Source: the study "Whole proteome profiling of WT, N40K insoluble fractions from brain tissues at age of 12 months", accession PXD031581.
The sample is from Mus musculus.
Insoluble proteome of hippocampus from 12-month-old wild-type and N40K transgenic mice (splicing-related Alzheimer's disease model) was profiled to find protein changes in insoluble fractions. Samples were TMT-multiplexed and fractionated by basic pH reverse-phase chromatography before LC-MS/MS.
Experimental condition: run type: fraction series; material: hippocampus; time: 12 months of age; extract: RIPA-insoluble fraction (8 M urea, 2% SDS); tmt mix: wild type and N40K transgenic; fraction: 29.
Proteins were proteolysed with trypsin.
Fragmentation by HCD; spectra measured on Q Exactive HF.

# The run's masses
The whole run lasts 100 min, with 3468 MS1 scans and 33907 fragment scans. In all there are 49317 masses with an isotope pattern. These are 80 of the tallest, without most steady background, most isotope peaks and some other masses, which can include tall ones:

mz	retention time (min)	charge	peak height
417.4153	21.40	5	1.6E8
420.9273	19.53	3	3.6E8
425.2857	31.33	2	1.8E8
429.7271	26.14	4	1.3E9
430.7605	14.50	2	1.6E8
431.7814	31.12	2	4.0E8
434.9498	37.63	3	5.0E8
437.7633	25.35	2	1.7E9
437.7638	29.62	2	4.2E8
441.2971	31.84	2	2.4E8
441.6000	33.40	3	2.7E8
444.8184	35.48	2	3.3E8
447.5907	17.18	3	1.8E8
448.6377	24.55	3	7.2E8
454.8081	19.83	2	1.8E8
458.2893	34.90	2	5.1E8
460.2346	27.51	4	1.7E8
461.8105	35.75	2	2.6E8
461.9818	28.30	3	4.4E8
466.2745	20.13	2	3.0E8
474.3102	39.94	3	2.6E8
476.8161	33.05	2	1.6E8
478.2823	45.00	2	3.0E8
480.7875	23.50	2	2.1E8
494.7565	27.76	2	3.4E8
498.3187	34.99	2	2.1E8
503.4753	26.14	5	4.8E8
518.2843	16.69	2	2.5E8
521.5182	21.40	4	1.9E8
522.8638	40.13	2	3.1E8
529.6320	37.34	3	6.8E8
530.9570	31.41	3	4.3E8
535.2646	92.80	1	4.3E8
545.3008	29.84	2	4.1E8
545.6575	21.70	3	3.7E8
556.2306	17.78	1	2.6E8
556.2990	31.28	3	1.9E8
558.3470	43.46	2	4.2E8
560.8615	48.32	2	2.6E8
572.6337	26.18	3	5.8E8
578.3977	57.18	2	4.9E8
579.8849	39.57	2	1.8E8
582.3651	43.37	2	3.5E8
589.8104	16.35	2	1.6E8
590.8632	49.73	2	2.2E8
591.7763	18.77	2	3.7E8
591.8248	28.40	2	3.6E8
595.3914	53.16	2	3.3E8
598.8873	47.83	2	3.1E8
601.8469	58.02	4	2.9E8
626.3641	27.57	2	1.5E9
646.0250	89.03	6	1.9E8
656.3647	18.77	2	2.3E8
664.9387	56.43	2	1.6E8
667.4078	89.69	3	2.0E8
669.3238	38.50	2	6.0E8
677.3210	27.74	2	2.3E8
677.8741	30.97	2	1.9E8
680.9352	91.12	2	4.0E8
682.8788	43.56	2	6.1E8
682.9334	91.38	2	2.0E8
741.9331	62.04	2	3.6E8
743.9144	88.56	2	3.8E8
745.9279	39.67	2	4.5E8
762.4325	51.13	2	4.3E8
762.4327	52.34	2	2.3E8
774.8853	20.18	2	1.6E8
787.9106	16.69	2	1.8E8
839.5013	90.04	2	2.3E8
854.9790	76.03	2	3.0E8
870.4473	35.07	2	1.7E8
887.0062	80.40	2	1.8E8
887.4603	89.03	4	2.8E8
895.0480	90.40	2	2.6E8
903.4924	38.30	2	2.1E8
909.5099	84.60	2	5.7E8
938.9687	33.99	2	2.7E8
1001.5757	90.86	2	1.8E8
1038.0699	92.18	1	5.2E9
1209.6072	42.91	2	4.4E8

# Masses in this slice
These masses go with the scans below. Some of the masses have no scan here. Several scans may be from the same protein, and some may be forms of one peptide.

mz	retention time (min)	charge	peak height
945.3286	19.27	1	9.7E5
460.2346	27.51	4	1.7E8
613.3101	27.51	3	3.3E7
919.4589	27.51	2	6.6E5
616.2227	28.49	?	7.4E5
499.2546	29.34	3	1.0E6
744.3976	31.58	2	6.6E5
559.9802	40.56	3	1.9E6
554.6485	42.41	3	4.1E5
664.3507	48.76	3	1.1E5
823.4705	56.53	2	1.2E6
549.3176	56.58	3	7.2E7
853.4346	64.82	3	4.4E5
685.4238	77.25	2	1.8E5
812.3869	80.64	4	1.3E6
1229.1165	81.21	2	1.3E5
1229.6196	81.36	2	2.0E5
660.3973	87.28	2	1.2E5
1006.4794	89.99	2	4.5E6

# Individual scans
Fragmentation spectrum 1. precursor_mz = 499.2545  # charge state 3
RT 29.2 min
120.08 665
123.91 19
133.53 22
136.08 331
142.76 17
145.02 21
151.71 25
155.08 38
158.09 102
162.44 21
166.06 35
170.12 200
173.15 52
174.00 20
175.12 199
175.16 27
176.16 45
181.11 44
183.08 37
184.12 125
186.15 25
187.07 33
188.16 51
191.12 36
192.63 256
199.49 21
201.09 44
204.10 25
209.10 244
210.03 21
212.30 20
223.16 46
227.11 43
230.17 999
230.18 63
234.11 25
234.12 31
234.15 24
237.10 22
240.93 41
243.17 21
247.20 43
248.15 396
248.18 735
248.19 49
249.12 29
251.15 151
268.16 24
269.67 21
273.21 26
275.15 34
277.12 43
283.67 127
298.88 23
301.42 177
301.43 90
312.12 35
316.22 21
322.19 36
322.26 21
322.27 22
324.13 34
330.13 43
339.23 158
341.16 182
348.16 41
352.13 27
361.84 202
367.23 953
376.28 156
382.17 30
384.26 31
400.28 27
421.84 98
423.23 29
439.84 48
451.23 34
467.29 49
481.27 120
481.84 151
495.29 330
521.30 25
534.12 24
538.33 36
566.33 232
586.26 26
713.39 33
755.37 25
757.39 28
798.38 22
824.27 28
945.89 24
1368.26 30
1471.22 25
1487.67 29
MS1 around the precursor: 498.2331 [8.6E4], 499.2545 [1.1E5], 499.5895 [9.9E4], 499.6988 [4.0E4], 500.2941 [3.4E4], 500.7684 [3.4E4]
Peak labels: y(2) 204.10, y(3) 341.16, b(1) 367.23, b(1)(2+) 184.12, b(2) 495.29, b(2)(2+) 248.15, b(3) 566.33, b(3)(2+) 283.67, b(4) 713.39, y(2)-NH3 187.07, y(3)-NH3 324.13, b(3)-NH3(2+) 275.15, a(1) 339.23, a(2) 467.29, a(3) 538.33, int. EAE-H2O 312.12, int. LHA 322.19, int. EAE 330.13, int. AFE 348.16, int. AELH 451.23, immonium F 120.08, intact tag 230.17
Possible identities:
1) (tmt)-HQAFEAELHAN | fairly confident
Protein: Spectrin alpha chain, non-erythrocytic 1 (Sptan1, P16546)

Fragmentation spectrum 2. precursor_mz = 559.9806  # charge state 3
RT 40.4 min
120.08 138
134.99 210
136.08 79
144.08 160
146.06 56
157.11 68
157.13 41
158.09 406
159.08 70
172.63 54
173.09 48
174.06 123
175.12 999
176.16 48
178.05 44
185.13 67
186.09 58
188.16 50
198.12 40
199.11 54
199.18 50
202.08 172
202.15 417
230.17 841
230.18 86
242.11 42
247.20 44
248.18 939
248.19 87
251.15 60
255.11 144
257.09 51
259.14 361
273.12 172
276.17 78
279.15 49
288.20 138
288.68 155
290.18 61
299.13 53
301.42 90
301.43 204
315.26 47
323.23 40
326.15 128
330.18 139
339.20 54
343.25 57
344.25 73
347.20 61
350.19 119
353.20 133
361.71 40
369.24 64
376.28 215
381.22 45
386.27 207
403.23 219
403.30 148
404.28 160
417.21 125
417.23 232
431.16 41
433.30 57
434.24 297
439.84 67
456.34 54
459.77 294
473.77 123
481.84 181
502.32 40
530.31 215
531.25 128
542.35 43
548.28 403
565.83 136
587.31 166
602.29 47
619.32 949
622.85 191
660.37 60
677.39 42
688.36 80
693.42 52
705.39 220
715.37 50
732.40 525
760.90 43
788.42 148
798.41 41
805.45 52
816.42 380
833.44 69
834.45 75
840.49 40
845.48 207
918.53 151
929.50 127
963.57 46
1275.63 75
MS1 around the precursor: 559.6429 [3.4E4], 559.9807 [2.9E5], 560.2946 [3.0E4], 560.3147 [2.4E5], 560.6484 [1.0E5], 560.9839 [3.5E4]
Peak labels: y(1) 175.12, y(2) 276.17, y(3) 347.20, y(4) 434.24, y(5) 548.28, y(6) 619.32, y(7) 732.40, y(8) 845.48, b(1) 386.27, b(3) 705.39, b(3)(2+) 353.20, b(4) 833.44, b(4)(2+) 417.23, b(5)(2+) 473.77, b(6)(2+) 530.31, b(7)(2+) 565.83, b(8)(2+) 622.85, y(1)-H2O 157.11, y(1)-NH3 158.09, y(2)-NH3 259.14, y(3)-NH3 330.18, y(4)-NH3 417.21, y(5)-NH3 531.25, y(6)-NH3 602.29, y(7)-NH3 715.37, y(11)-NH3 1275.63, b(2)-NH3 587.31, b(3)-NH3 688.36, b(4)-NH3 816.42, b(5)-NH3 929.50, a(3) 677.39, a(4) 805.45, int. LA-CO 157.13, int. SA 159.08, int. AT 173.09, int. LA 185.13, int. AN 186.09, int. NS 202.08, int. ANS-H2O 255.11, int. ANS 273.12, intact tag 230.17
Possible identities:
1) (tmt)-RW(diox)TQLLANSATR | fairly confident
Protein: Spectrin alpha chain, non-erythrocytic 1 (Sptan1, P16546)

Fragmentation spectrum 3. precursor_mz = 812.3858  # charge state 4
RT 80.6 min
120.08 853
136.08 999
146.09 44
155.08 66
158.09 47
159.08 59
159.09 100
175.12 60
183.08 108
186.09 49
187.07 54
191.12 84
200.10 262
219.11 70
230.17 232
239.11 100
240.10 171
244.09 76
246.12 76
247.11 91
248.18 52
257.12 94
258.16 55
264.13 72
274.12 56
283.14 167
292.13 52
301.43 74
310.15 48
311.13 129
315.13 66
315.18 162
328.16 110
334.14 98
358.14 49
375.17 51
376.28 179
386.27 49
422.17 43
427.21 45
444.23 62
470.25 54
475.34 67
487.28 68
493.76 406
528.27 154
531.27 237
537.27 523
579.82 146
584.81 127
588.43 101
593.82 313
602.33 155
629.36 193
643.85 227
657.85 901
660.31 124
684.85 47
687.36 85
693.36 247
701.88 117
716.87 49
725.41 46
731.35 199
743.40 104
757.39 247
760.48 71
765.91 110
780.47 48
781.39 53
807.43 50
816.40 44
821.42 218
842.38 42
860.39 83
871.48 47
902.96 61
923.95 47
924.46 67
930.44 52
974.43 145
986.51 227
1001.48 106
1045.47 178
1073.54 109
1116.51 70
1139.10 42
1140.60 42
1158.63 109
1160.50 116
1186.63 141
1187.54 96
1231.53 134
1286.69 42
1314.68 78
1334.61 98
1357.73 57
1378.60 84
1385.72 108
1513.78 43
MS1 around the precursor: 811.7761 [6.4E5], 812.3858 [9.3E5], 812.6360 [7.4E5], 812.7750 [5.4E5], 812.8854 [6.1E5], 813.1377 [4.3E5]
Peak labels: y(1) 175.12, b(1) 386.27, b(3) 629.36, b(3)(2+) 315.18, b(5) 871.48, b(6) 986.51, b(6)(2+) 493.76, b(7) 1073.54, b(7)(2+) 537.27, b(8) 1186.63, b(8)(2+) 593.82, b(9) 1314.68, b(9)(2+) 657.85, b(10) 1385.72, b(10)(2+) 693.36, b(11) 1513.78, b(11)(2+) 757.39, b(12)(2+) 821.42, b(13)(2+) 902.96, y(1)-NH3 158.09, y(2)-CH4SO 258.16, y(3)-CH4SO 444.23, y(4)-CH4SO 531.27, y(5)-CH4SO 660.31, y(6)-CH4SO 731.35, y(7)-CH4SO 860.39, y(8)-CH4SO 974.43, y(9)-CH4SO 1045.47, y(10)-CH4SO 1160.50, y(11)-CH4SO 1231.53, y(12)-CH4SO 1378.60, b(4)-NH3 725.41, b(7)-H2O(2+) 528.27, b(8)-H2O(2+) 584.81, b(10)-NH3(2+) 684.85, a(8) 1158.63, a(9) 1286.69, a(10) 1357.73, int. AD-CO 159.08, int. AN 186.09, int. AD 187.07, int. FA-CO 191.12, int. QA 200.10, int. FA 219.11, int. QD 244.09, int. SW-CO 246.12, int. QQ 257.12, int. QY-CO 264.13, int. SW 274.12, int. QY 292.13, int. ANE 315.13, int. QAQ 328.16, int. FAD 334.14, immonium F 120.08, immonium Y 136.08, immonium W 159.09, intact tag 230.17
Possible identities:
1) (tmt)-RQDLEDSLQAQQYFADANEAESWM(ox)R | fairly confident
Protein: Spectrin alpha chain, non-erythrocytic 1 (Sptan1, P16546)

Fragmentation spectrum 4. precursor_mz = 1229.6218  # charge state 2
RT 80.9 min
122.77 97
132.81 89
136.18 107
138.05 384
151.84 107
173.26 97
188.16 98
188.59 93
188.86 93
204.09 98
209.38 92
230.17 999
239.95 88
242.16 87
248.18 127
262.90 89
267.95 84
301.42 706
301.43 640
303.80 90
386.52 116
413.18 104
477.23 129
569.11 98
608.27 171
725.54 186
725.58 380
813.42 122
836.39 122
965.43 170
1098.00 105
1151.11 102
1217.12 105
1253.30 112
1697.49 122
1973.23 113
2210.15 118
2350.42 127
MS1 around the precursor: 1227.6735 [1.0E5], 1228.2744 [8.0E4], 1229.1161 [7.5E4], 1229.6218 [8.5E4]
Peak labels: b(2) 477.23, b(3) 608.27, b(5) 836.39, b(6) 965.43, intact tag 230.17
Possible identities:
1) (tmt)-SC(cam)MVEESGTLESQLEATK(tmt) with an M+1 precursor | tentative
Protein: Spectrin alpha chain, non-erythrocytic 1 (Sptan1, P16546), if the peptide is right

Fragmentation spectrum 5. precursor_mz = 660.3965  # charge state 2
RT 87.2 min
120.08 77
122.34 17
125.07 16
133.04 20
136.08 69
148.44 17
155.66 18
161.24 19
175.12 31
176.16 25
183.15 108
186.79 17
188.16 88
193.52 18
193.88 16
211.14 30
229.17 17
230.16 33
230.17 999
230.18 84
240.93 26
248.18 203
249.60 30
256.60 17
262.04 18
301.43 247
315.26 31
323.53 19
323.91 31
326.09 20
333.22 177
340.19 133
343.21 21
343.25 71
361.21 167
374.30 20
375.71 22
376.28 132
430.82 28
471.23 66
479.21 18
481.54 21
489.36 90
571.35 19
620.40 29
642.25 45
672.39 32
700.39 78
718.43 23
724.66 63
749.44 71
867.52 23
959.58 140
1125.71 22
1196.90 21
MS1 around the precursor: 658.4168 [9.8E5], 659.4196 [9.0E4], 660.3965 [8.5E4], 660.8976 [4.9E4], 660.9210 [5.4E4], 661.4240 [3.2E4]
Peak labels: y(1) 376.28, y(2) 489.36, y(3) 620.40, y(4) 749.44, y(6) 959.58, b(1) 361.21, b(3) 571.35, b(4) 700.39, a(1) 333.22, a(4) 672.39, int. PLE 340.19, int. PLEM 471.23, intact tag 230.17
Possible identities:
1) (tmt)-MPLEMLK(tmt) | confident
Protein: Polyphosphoinositide phosphatase (Fig4, Q91WF7)

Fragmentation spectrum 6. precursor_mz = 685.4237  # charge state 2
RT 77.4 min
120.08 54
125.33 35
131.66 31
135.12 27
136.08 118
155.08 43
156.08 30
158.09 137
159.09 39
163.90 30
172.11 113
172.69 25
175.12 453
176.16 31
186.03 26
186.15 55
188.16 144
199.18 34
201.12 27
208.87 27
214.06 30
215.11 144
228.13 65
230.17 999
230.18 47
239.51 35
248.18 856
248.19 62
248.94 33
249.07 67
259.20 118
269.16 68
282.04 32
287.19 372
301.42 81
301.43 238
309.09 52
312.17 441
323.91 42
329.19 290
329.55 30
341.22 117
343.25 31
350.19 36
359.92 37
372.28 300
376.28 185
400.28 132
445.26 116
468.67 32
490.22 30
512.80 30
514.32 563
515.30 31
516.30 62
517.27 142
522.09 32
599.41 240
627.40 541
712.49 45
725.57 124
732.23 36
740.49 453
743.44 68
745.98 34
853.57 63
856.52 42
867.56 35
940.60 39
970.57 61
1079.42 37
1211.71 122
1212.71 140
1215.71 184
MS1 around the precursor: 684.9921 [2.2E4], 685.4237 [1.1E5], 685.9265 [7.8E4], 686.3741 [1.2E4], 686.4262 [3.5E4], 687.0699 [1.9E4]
Peak labels: y(1) 175.12, y(3) 329.19, y(5) 517.27, y(7) 743.44, y(8) 856.52, y(9) 970.57, b(1) 287.19, b(2) 400.28, b(3) 514.32, b(4) 627.40, b(5) 740.49, b(6) 853.57, b(7) 940.60, y(1)-NH3 158.09, y(2)-NH3 215.11, y(3)-NH3 312.17, a(1) 259.20, a(2) 372.28, a(4) 599.41, a(5) 712.49, int. PG 155.08, int. IS 201.12, int. IN 228.13, int. INI 341.22, intact tag 230.17
Possible identities:
1) (tmt)-GINILISTPGR | confident
Protein: ATP-dependent DNA helicase DDX31 (Ddx31, Q6NZQ2)

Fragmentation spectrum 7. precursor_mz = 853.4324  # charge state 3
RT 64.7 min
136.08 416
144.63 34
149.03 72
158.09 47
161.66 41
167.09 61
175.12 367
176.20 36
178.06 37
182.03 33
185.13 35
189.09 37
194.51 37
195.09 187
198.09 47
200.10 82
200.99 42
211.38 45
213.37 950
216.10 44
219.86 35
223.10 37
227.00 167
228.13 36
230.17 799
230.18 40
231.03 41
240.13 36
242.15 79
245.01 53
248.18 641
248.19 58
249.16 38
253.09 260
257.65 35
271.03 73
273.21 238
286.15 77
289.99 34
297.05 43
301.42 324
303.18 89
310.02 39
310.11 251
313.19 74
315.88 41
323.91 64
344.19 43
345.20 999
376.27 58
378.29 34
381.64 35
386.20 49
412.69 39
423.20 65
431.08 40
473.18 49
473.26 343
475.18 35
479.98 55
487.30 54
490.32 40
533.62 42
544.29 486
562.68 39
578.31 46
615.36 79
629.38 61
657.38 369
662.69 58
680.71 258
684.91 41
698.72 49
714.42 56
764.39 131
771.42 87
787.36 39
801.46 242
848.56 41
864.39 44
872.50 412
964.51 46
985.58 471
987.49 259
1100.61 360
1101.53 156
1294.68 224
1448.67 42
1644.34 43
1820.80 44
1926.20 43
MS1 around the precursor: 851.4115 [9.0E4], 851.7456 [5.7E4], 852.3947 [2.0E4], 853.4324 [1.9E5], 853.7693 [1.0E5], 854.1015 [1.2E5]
Peak labels: y(1) 175.12, y(2) 303.18, y(4) 487.30, y(5) 615.36, y(6) 714.42, y(7) 801.46, y(8) 872.50, y(9) 985.58, y(10) 1100.61, y(12) 1294.68, b(1) 345.20, b(2) 473.26, b(3) 544.29, b(4) 657.38, b(5) 771.42, b(7) 987.49, b(8) 1101.53, b(12)(2+) 787.36, y(1)-NH3 158.09, y(2)-NH3 286.15, a(4) 629.38, int. GH-CO 167.09, int. AL 185.13, int. GH 195.09, int. NT-H2O 198.09, int. QA 200.10, int. NT 216.10, int. LN 228.13, int. LQ 242.15, int. HD 253.09, int. GHD 310.11, int. QAL 313.19, int. ASVQ 386.20, int. GHDL 423.20, int. YGHD 473.18, immonium Y 136.08, intact tag 230.17
Possible identities:
1) (tmt)-N(deam)QALNTDNYGHDLASVQALQR | confident
Protein: Spectrin alpha chain, non-erythrocytic 1 (Sptan1, P16546)

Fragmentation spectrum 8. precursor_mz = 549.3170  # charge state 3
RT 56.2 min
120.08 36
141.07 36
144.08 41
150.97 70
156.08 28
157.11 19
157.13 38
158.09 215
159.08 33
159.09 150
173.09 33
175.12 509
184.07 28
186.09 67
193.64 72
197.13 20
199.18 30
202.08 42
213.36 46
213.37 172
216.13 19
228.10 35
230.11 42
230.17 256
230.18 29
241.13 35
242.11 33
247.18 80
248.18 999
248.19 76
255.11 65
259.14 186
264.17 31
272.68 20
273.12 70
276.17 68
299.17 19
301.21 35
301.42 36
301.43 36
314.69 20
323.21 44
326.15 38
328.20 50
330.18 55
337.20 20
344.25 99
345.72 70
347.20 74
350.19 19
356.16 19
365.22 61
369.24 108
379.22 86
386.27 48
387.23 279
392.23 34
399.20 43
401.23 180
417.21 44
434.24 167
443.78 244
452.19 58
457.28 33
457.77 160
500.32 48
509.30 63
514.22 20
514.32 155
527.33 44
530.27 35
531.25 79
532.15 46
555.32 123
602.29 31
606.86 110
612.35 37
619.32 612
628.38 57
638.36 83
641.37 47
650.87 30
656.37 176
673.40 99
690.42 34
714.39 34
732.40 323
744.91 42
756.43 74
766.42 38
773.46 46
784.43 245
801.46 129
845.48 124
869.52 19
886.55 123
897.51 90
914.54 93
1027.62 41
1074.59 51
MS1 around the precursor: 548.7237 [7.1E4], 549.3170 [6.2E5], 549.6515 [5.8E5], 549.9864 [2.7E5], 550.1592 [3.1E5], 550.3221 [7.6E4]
Compared with scan 2, the neutral mass is about 31.99 Da lighter. Recurring here: that scan's b(1), y(1), y(2), y(3), y(4), y(6), y(7) and y(8). Moved by the same mass, divided by the ion's charge: that scan's b(3) to 673.40, b(3)(2+) to 337.20, b(4) to 801.46, b(4)(2+) to 401.23, b(5)(2+) to 457.77.
Peak labels: y(1) 175.12, y(2) 276.17, y(3) 347.20, y(4) 434.24, y(6) 619.32, y(7) 732.40, y(8) 845.48, y(10) 1074.59, b(1) 386.27, b(1)(2+) 193.64, b(3) 673.40, b(3)(2+) 337.20, b(4) 801.46, b(4)(2+) 401.23, b(5) 914.54, b(5)(2+) 457.77, b(6) 1027.62, b(6)(2+) 514.32, b(8)(2+) 606.86, y(1)-H2O 157.11, y(1)-NH3 158.09, y(2)-NH3 259.14, y(3)-NH3 330.18, y(4)-NH3 417.21, y(5)-H2O 530.27, y(5)-NH3 531.25, y(6)-NH3 602.29, y(7)-H2O 714.39, b(2)-NH3 555.32, b(3)-NH3 656.37, b(3)-H2O(2+) 328.20, b(4)-NH3 784.43, b(4)-H2O(2+) 392.23, b(5)-NH3 897.51, b(9)-H2O(2+) 641.37, a(4) 773.46, a(5) 886.55, int. SA-H2O 141.07, int. SA 159.08, int. AT 173.09, int. NS-H2O 184.07, int. AN 186.09, int. NS 202.08, int. TQ 230.11, int. ANS-H2O 255.11, int. ANS 273.12, int. LAN 299.17, immonium W 159.09, intact tag 230.17
Possible identities:
1) (tmt)-RWTQLLANSATR | confident
Protein: Spectrin alpha chain, non-erythrocytic 1 (Sptan1, P16546)

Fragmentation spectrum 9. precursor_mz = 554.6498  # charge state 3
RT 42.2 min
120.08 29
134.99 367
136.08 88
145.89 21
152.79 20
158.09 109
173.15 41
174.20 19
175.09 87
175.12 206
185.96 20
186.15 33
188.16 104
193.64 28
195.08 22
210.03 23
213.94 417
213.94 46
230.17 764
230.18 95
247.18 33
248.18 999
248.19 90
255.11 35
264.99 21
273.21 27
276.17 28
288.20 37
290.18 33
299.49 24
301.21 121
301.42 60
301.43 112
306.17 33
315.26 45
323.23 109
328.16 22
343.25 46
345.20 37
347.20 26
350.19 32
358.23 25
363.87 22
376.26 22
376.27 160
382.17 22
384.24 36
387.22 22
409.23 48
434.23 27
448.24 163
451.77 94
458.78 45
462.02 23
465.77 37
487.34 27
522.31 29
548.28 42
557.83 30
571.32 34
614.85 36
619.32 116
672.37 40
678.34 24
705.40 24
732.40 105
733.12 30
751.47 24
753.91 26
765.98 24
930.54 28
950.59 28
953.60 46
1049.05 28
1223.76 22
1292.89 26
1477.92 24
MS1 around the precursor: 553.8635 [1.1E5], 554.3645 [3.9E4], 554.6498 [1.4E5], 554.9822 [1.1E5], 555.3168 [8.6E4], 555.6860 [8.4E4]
Compared with scan 8, the neutral mass is about 16.00 Da heavier. The peaks in common include scan 8's b(1)(2+), y(1), y(2), y(3), y(4), y(6) and y(7). Shifted by that mass, divided by the ion's charge: that scan's b(3)(2+) to 345.20, b(4)(2+) to 409.23, b(5) to 930.54, b(5)(2+) to 465.77, b(6)(2+) to 522.31.
Peak labels: y(1) 175.12, y(2) 276.17, y(3) 347.20, y(4) 434.23, y(5) 548.28, y(6) 619.32, y(7) 732.40, b(1)(2+) 193.64, b(3)(2+) 345.20, b(4)(2+) 409.23, b(5) 930.54, b(5)(2+) 465.77, b(6)(2+) 522.31, b(7)(2+) 557.83, b(8)(2+) 614.85, y(1)-NH3 158.09, b(2)-NH3 571.32, b(3)-NH3 672.37, intact tag 230.17
Possible identities:
1) (tmt)-RW(ox)TQLLANSATR | leaning
Protein: Spectrin alpha chain, non-erythrocytic 1 (Sptan1, P16546), if the peptide is right

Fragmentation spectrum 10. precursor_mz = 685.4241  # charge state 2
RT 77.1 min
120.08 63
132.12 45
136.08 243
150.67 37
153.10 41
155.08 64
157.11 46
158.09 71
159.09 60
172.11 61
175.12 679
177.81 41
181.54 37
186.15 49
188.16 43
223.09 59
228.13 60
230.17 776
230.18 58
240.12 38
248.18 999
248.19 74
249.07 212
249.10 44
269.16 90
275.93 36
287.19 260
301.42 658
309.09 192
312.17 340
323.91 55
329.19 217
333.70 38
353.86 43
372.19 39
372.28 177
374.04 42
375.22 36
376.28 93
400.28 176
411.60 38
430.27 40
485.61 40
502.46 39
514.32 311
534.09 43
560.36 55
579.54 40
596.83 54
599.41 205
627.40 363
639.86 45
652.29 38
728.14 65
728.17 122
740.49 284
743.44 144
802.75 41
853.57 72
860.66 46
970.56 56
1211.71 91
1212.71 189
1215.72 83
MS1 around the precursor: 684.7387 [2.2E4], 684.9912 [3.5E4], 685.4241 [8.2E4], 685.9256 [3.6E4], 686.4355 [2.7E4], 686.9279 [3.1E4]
Same precursor as scan 6 and at about the same time. The peaks in common include that scan's b(3), b(4), b(5), b(6), y(1), y(3), y(7) and y(9).
Peak labels: y(1) 175.12, y(3) 329.19, y(7) 743.44, y(9) 970.56, b(1) 287.19, b(2) 400.28, b(3) 514.32, b(4) 627.40, b(5) 740.49, b(6) 853.57, y(1)-H2O 157.11, y(1)-NH3 158.09, y(3)-NH3 312.17, a(2) 372.28, a(4) 599.41, intact tag 230.17
Possible identities:
1) (tmt)-GINILISTPGR | confident
Protein: ATP-dependent DNA helicase DDX31 (Ddx31, Q6NZQ2)

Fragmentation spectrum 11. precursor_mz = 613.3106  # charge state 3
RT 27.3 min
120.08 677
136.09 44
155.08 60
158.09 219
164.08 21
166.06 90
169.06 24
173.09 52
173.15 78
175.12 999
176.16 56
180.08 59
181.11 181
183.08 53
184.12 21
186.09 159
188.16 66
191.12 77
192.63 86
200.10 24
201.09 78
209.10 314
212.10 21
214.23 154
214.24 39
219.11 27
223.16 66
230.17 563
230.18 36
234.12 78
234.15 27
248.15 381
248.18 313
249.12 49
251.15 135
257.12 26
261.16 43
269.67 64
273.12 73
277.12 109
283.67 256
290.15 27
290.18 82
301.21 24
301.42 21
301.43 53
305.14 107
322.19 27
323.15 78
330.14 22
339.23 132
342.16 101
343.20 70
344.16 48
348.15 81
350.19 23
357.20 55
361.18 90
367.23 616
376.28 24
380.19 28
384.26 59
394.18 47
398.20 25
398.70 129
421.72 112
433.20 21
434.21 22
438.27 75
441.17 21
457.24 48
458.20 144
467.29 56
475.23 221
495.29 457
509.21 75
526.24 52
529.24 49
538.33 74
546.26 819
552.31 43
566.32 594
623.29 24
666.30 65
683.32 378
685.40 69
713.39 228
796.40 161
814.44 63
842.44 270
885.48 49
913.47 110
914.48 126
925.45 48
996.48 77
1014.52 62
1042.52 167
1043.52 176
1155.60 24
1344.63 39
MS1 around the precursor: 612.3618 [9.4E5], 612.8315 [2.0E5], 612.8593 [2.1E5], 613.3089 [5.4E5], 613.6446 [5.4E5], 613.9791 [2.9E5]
Relative to scan 1, the neutral mass is about 342.17 Da heavier. The peaks in common include scan 1's b(1), b(1)(2+), b(2), b(2)(2+), b(3), b(3)(2+) and b(4). Shifted by that mass: that scan's y(2) to 546.26 (y(5) here), y(3) to 683.32 (y(6) here).
Peak labels: y(1) 175.12, y(2) 290.15, y(3) 361.18, y(4) 475.23, y(5) 546.26, y(6) 683.32, y(6)(2+) 342.16, y(7) 796.40, y(7)(2+) 398.70, y(8) 925.45, y(9) 996.48, b(1) 367.23, b(1)(2+) 184.12, b(2) 495.29, b(2)(2+) 248.15, b(3) 566.32, b(3)(2+) 283.67, b(4) 713.39, b(4)(2+) 357.20, b(5) 842.44, b(5)(2+) 421.72, b(6) 913.47, b(6)(2+) 457.24, b(7) 1042.52, b(8) 1155.60, y(1)-NH3 158.09, y(2)-NH3 273.12, y(3)-NH3 344.16, y(4)-NH3 458.20, y(5)-NH3 529.24, y(6)-NH3 666.30, a(1) 339.23, a(2) 467.29, a(3) 538.33, a(4) 685.40, a(5) 814.44, a(6) 885.48, a(7) 1014.52, int. EA-CO 173.09, int. HA-CO 181.11, int. EA-H2O 183.08, int. AN 186.09, int. AF-CO 191.12, int. QA 200.10, int. EA 201.09, int. HA 209.10, int. AF 219.11, int. LH-CO 223.16, int. FE-CO 249.12, int. LH 251.15, int. ANA 257.12, int. FE 277.12, int. LHA 322.19, int. HAN 323.15, int. AFE-H2O 330.14, int. AFE 348.15, int. ELH 380.19, int. HANA 394.18, immonium F 120.08, intact tag 230.17, b(6)+i 914.48, b(7)+i 1043.52
Possible identities:
1) (tmt)-HQAFEAELHANADR | confident
Protein: Spectrin alpha chain, non-erythrocytic 1 (Sptan1, P16546)

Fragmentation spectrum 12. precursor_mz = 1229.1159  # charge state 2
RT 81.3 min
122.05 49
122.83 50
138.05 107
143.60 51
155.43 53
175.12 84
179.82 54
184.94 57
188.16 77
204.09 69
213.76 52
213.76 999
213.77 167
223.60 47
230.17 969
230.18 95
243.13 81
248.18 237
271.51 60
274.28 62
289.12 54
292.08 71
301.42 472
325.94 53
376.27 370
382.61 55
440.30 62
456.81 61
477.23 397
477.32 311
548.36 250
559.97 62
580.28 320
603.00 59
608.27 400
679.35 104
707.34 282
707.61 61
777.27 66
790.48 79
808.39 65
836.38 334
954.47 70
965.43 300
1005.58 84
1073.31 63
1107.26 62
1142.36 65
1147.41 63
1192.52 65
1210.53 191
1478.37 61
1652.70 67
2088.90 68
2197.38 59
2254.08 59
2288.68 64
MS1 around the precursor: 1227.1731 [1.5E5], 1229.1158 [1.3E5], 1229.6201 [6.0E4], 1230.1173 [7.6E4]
Peak labels: y(1) 376.27, y(2) 477.32, y(3) 548.36, y(5) 790.48, y(7) 1005.58, b(2) 477.23, b(3) 608.27, b(4) 707.34, b(5) 836.38, b(6) 965.43, b(9) 1210.53, b(9)-H2O 1192.52, a(3) 580.28, a(4) 679.35, a(5) 808.39, intact tag 230.17
Possible identities:
1) (tmt)-SC(cam)MVEESGTLESQLEATK(tmt) | confident
Protein: Spectrin alpha chain, non-erythrocytic 1 (Sptan1, P16546)

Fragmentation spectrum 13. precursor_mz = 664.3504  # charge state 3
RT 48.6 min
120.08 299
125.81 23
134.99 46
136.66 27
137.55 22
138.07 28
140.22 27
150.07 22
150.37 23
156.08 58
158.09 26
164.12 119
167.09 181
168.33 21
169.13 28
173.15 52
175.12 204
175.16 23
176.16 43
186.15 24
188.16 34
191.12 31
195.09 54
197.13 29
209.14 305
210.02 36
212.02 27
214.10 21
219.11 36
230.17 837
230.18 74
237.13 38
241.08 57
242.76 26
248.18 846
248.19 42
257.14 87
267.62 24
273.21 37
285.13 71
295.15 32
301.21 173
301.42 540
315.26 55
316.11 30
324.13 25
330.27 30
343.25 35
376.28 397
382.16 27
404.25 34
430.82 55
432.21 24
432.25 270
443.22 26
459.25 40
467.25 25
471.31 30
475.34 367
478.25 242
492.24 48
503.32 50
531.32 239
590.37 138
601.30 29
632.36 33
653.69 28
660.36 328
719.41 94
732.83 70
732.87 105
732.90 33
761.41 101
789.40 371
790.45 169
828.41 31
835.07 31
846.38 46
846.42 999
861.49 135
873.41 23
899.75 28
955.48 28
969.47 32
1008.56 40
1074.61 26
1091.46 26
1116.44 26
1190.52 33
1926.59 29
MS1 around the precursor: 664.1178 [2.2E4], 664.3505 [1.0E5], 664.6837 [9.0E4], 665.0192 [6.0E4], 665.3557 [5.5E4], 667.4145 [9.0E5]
Peak labels: y(1) 376.28, y(2) 475.34, y(3) 590.37, y(4) 719.41, y(5) 790.45, y(6) 861.49, y(7) 1008.56, b(1) 301.21, b(2) 432.25, b(3) 531.32, b(4) 660.36, b(5) 789.40, b(6) 846.42, b(7)(2+) 492.24, b(9)(2+) 601.30, b(6)-H2O 828.41, a(1) 273.21, a(2) 404.25, a(3) 503.32, a(4) 632.36, a(5) 761.41, int. GH-CO 167.09, int. FA-CO 191.12, int. GH 195.09, int. FA 219.11, int. HF-CO 257.14, int. HF 285.13, int. EEG 316.11, int. EGH 324.13, immonium F 120.08, intact tag 230.17
Possible identities:
1) (tmt)-AMVEEGHFAAEDVK(tmt) | confident
Protein: Spectrin alpha chain, non-erythrocytic 1 (Sptan1, P16546)

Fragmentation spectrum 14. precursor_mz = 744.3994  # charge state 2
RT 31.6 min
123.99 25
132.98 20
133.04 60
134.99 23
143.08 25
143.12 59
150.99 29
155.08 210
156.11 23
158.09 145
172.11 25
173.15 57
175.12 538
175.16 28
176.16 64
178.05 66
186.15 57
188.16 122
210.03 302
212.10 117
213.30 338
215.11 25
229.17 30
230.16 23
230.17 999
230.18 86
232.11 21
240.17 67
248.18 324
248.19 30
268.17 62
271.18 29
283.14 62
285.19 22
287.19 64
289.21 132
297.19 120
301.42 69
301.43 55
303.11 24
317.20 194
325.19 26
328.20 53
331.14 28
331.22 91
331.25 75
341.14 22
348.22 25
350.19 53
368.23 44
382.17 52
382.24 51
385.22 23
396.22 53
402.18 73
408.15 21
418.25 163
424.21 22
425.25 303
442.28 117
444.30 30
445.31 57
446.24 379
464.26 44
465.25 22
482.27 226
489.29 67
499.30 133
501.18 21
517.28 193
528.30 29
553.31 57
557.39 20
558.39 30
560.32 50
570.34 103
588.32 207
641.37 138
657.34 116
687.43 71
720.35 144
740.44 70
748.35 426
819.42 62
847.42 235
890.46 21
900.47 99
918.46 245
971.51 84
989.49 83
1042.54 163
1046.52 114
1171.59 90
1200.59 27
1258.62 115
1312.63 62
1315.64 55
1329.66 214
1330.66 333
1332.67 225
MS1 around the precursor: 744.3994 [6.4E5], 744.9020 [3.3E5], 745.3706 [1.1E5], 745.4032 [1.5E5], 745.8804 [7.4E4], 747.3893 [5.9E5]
Peak labels: y(1) 175.12, y(4) 442.28, y(5) 499.30, y(6) 570.34, y(7) 641.37, y(8) 740.44, y(9) 900.47, y(10) 971.51, y(11) 1042.54, y(12) 1171.59, b(1) 317.20, b(2) 446.24, b(3) 517.28, b(4) 588.32, b(5) 748.35, b(6) 847.42, b(7) 918.46, b(8) 989.49, b(9) 1046.52, b(11) 1200.59, y(1)-NH3 158.09, y(2)-NH3 271.18, y(3)-NH3 328.20, y(4)-NH3 425.25, y(5)-NH3 482.27, y(6)-NH3 553.31, a(1) 289.21, a(2) 418.25, a(3) 489.29, a(4) 560.32, a(5) 720.35, a(6) 819.42, a(7) 890.46, int. AA 143.08, int. GP 155.08, int. GPG 212.10, int. PGI 268.17, int. AGPG 283.14, int. AAC(cam) 303.11, int. GPGI 325.19, int. AC(cam)V 331.14, int. AAC(cam)V 402.18, immonium C(cam) 133.04, intact tag 230.17
Possible identities:
1) (tmt)-SEAAC(cam)VAAGPGIR | confident
Protein: Attractin (Atrn, Q9WU60)

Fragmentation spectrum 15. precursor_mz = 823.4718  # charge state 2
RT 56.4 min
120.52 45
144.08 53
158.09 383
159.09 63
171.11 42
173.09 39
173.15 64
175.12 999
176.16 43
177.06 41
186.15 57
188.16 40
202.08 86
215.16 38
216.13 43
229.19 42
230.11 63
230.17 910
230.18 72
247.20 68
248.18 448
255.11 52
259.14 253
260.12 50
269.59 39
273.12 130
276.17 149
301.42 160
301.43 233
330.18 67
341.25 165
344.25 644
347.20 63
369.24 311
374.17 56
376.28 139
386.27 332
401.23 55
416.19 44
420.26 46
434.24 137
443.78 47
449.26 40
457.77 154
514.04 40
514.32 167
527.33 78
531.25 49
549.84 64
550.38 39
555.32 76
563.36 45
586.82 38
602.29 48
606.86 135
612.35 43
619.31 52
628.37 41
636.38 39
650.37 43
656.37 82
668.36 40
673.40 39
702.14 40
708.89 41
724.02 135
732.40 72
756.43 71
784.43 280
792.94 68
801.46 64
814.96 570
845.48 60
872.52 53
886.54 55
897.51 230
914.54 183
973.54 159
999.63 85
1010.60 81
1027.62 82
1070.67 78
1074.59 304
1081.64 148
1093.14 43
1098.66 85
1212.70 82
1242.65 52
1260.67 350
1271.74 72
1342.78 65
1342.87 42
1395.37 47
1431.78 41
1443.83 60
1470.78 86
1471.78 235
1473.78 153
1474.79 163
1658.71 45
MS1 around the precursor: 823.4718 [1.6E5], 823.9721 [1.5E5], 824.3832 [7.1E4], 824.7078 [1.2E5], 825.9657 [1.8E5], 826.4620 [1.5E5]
Same neutral mass as scan 8, at another charge and at about the same time. Recurring here: that scan's y(1), y(2), y(3), y(4), y(6), y(7), y(8) and y(10).
Peak labels: y(1) 175.12, y(2) 276.17, y(3) 347.20, y(4) 434.24, y(6) 619.31, y(7) 732.40, y(8) 845.48, y(9) 973.54, y(10) 1074.59, y(11) 1260.67, b(1) 386.27, b(3) 673.40, b(4) 801.46, b(5) 914.54, b(6) 1027.62, b(6)(2+) 514.32, b(7) 1098.66, b(7)(2+) 549.84, b(8) 1212.70, b(8)(2+) 606.86, b(9)(2+) 650.37, y(1)-NH3 158.09, y(2)-NH3 259.14, y(3)-NH3 330.18, y(5)-NH3 531.25, y(6)-NH3 602.29, y(11)-H2O 1242.65, b(2)-NH3 555.32, b(3)-NH3 656.37, b(4)-NH3 784.43, b(5)-NH3 897.51, b(6)-NH3 1010.60, b(7)-NH3 1081.64, a(5) 886.54, a(6) 999.63, a(7) 1070.67, p-NH3(2+) 814.96, int. AT 173.09, int. NS 202.08, int. TQ 230.11, int. ANS-H2O 255.11, int. SAT 260.12, int. ANS 273.12, int. NSAT 374.17, int. WTQ 416.19, immonium W 159.09, intact tag 230.17
Possible identities:
1) (tmt)-RWTQLLANSATR | confident
Protein: Spectrin alpha chain, non-erythrocytic 1 (Sptan1, P16546)

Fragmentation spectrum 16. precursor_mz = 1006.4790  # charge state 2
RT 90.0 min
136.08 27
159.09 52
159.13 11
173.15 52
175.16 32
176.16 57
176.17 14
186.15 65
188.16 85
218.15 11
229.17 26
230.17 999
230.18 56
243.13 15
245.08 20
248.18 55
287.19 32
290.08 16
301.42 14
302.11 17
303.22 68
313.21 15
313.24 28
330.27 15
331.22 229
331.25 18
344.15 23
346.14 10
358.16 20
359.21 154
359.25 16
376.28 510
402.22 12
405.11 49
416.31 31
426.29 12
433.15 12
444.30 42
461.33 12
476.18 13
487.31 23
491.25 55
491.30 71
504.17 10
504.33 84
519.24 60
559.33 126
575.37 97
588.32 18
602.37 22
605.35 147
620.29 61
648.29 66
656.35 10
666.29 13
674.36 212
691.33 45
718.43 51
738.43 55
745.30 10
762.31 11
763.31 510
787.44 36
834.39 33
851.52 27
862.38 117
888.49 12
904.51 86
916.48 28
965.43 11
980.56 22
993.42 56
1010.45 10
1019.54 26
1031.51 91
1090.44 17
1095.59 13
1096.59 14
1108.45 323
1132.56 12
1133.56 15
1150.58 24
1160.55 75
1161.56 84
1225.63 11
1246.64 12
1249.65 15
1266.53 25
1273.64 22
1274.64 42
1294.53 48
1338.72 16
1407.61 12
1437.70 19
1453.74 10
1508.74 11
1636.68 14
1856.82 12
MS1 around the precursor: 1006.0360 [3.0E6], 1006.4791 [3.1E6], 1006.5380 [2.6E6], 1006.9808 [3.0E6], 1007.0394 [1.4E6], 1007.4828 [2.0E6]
Peak labels: y(1) 376.28, y(2) 491.30, y(3) 605.35, y(4) 718.43, y(5) 904.51, y(6) 1019.54, y(7) 1150.58, y(8) 1249.65, b(1) 359.21, b(2) 519.24, b(3) 648.29, b(4) 763.31, b(5) 862.38, b(6) 993.42, b(7) 1108.45, b(8) 1294.53, b(9) 1407.61, b(11) 1636.68, y(1)-NH3 359.25, y(3)-NH3 588.32, y(7)-H2O 1132.56, y(7)-NH3 1133.56, b(4)-H2O 745.30, b(7)-H2O 1090.44, a(1) 331.22, a(2) 491.25, a(3) 620.29, a(5) 834.39, a(6) 965.43, a(8) 1266.53, int. ED 245.08, int. C(cam)E 290.08, int. DW 302.11, int. EDV 344.15, int. DVM 346.14, int. C(cam)ED 405.11, int. MDW 433.15, int. C(cam)EDV 504.17, immonium W 159.09, intact tag 230.17
Possible identities:
1) (tmt)-EC(cam)EDVMDWINDK(tmt) | confident
Protein: Spectrin alpha chain, non-erythrocytic 1 (Sptan1, P16546)

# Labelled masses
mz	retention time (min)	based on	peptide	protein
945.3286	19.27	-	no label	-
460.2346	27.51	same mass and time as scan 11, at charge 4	(tmt)-HQAFEAELHANADR	Sptan1
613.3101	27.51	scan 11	(tmt)-HQAFEAELHANADR	Sptan1
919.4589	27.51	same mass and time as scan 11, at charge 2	(tmt)-HQAFEAELHANADR	Sptan1
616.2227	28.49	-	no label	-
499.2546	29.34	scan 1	(tmt)-HQAFEAELHAN	Sptan1
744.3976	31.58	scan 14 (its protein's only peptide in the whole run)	(tmt)-SEAAC(cam)VAAGPGIR	Atrn (rests on one peptide)
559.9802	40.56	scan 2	(tmt)-RW(diox)TQLLANSATR	Sptan1
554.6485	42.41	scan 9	(tmt)-RW(ox)TQLLANSATR (uncertain)	Sptan1, if the peptide is right
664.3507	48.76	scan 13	(tmt)-AMVEEGHFAAEDVK(tmt)	Sptan1
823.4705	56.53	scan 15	(tmt)-RWTQLLANSATR	Sptan1
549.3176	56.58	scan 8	(tmt)-RWTQLLANSATR	Sptan1
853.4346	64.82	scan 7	(tmt)-N(deam)QALNTDNYGHDLASVQALQR	Sptan1
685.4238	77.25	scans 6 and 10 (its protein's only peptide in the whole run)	(tmt)-GINILISTPGR	Ddx31 (rests on one peptide)
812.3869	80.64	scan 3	(tmt)-RQDLEDSLQAQQYFADANEAESWM(ox)R	Sptan1
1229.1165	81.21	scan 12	(tmt)-SC(cam)MVEESGTLESQLEATK(tmt)	Sptan1
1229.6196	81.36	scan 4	(tmt)-SC(cam)MVEESGTLESQLEATK(tmt) with an M+1 precursor (uncertain)	Sptan1, if the peptide is right
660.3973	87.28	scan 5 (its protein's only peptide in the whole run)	(tmt)-MPLEMLK(tmt)	Fig4 (rests on one peptide)
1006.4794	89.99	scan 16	(tmt)-EC(cam)EDVMDWINDK(tmt)	Sptan1

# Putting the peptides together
- Scans 1, 2, 3, 7, 8, 11, 12, 13, 15 and 16: 8 peptides of Spectrin alpha chain, non-erythrocytic 1 (Sptan1, P16546). These scans cover residues 157-168, 849-862, 883-907, 1253-1273, 1592-1605, 2064-2075 and 2232-2249 of its 2472 residues. Scans 4 and 9 may belong here too.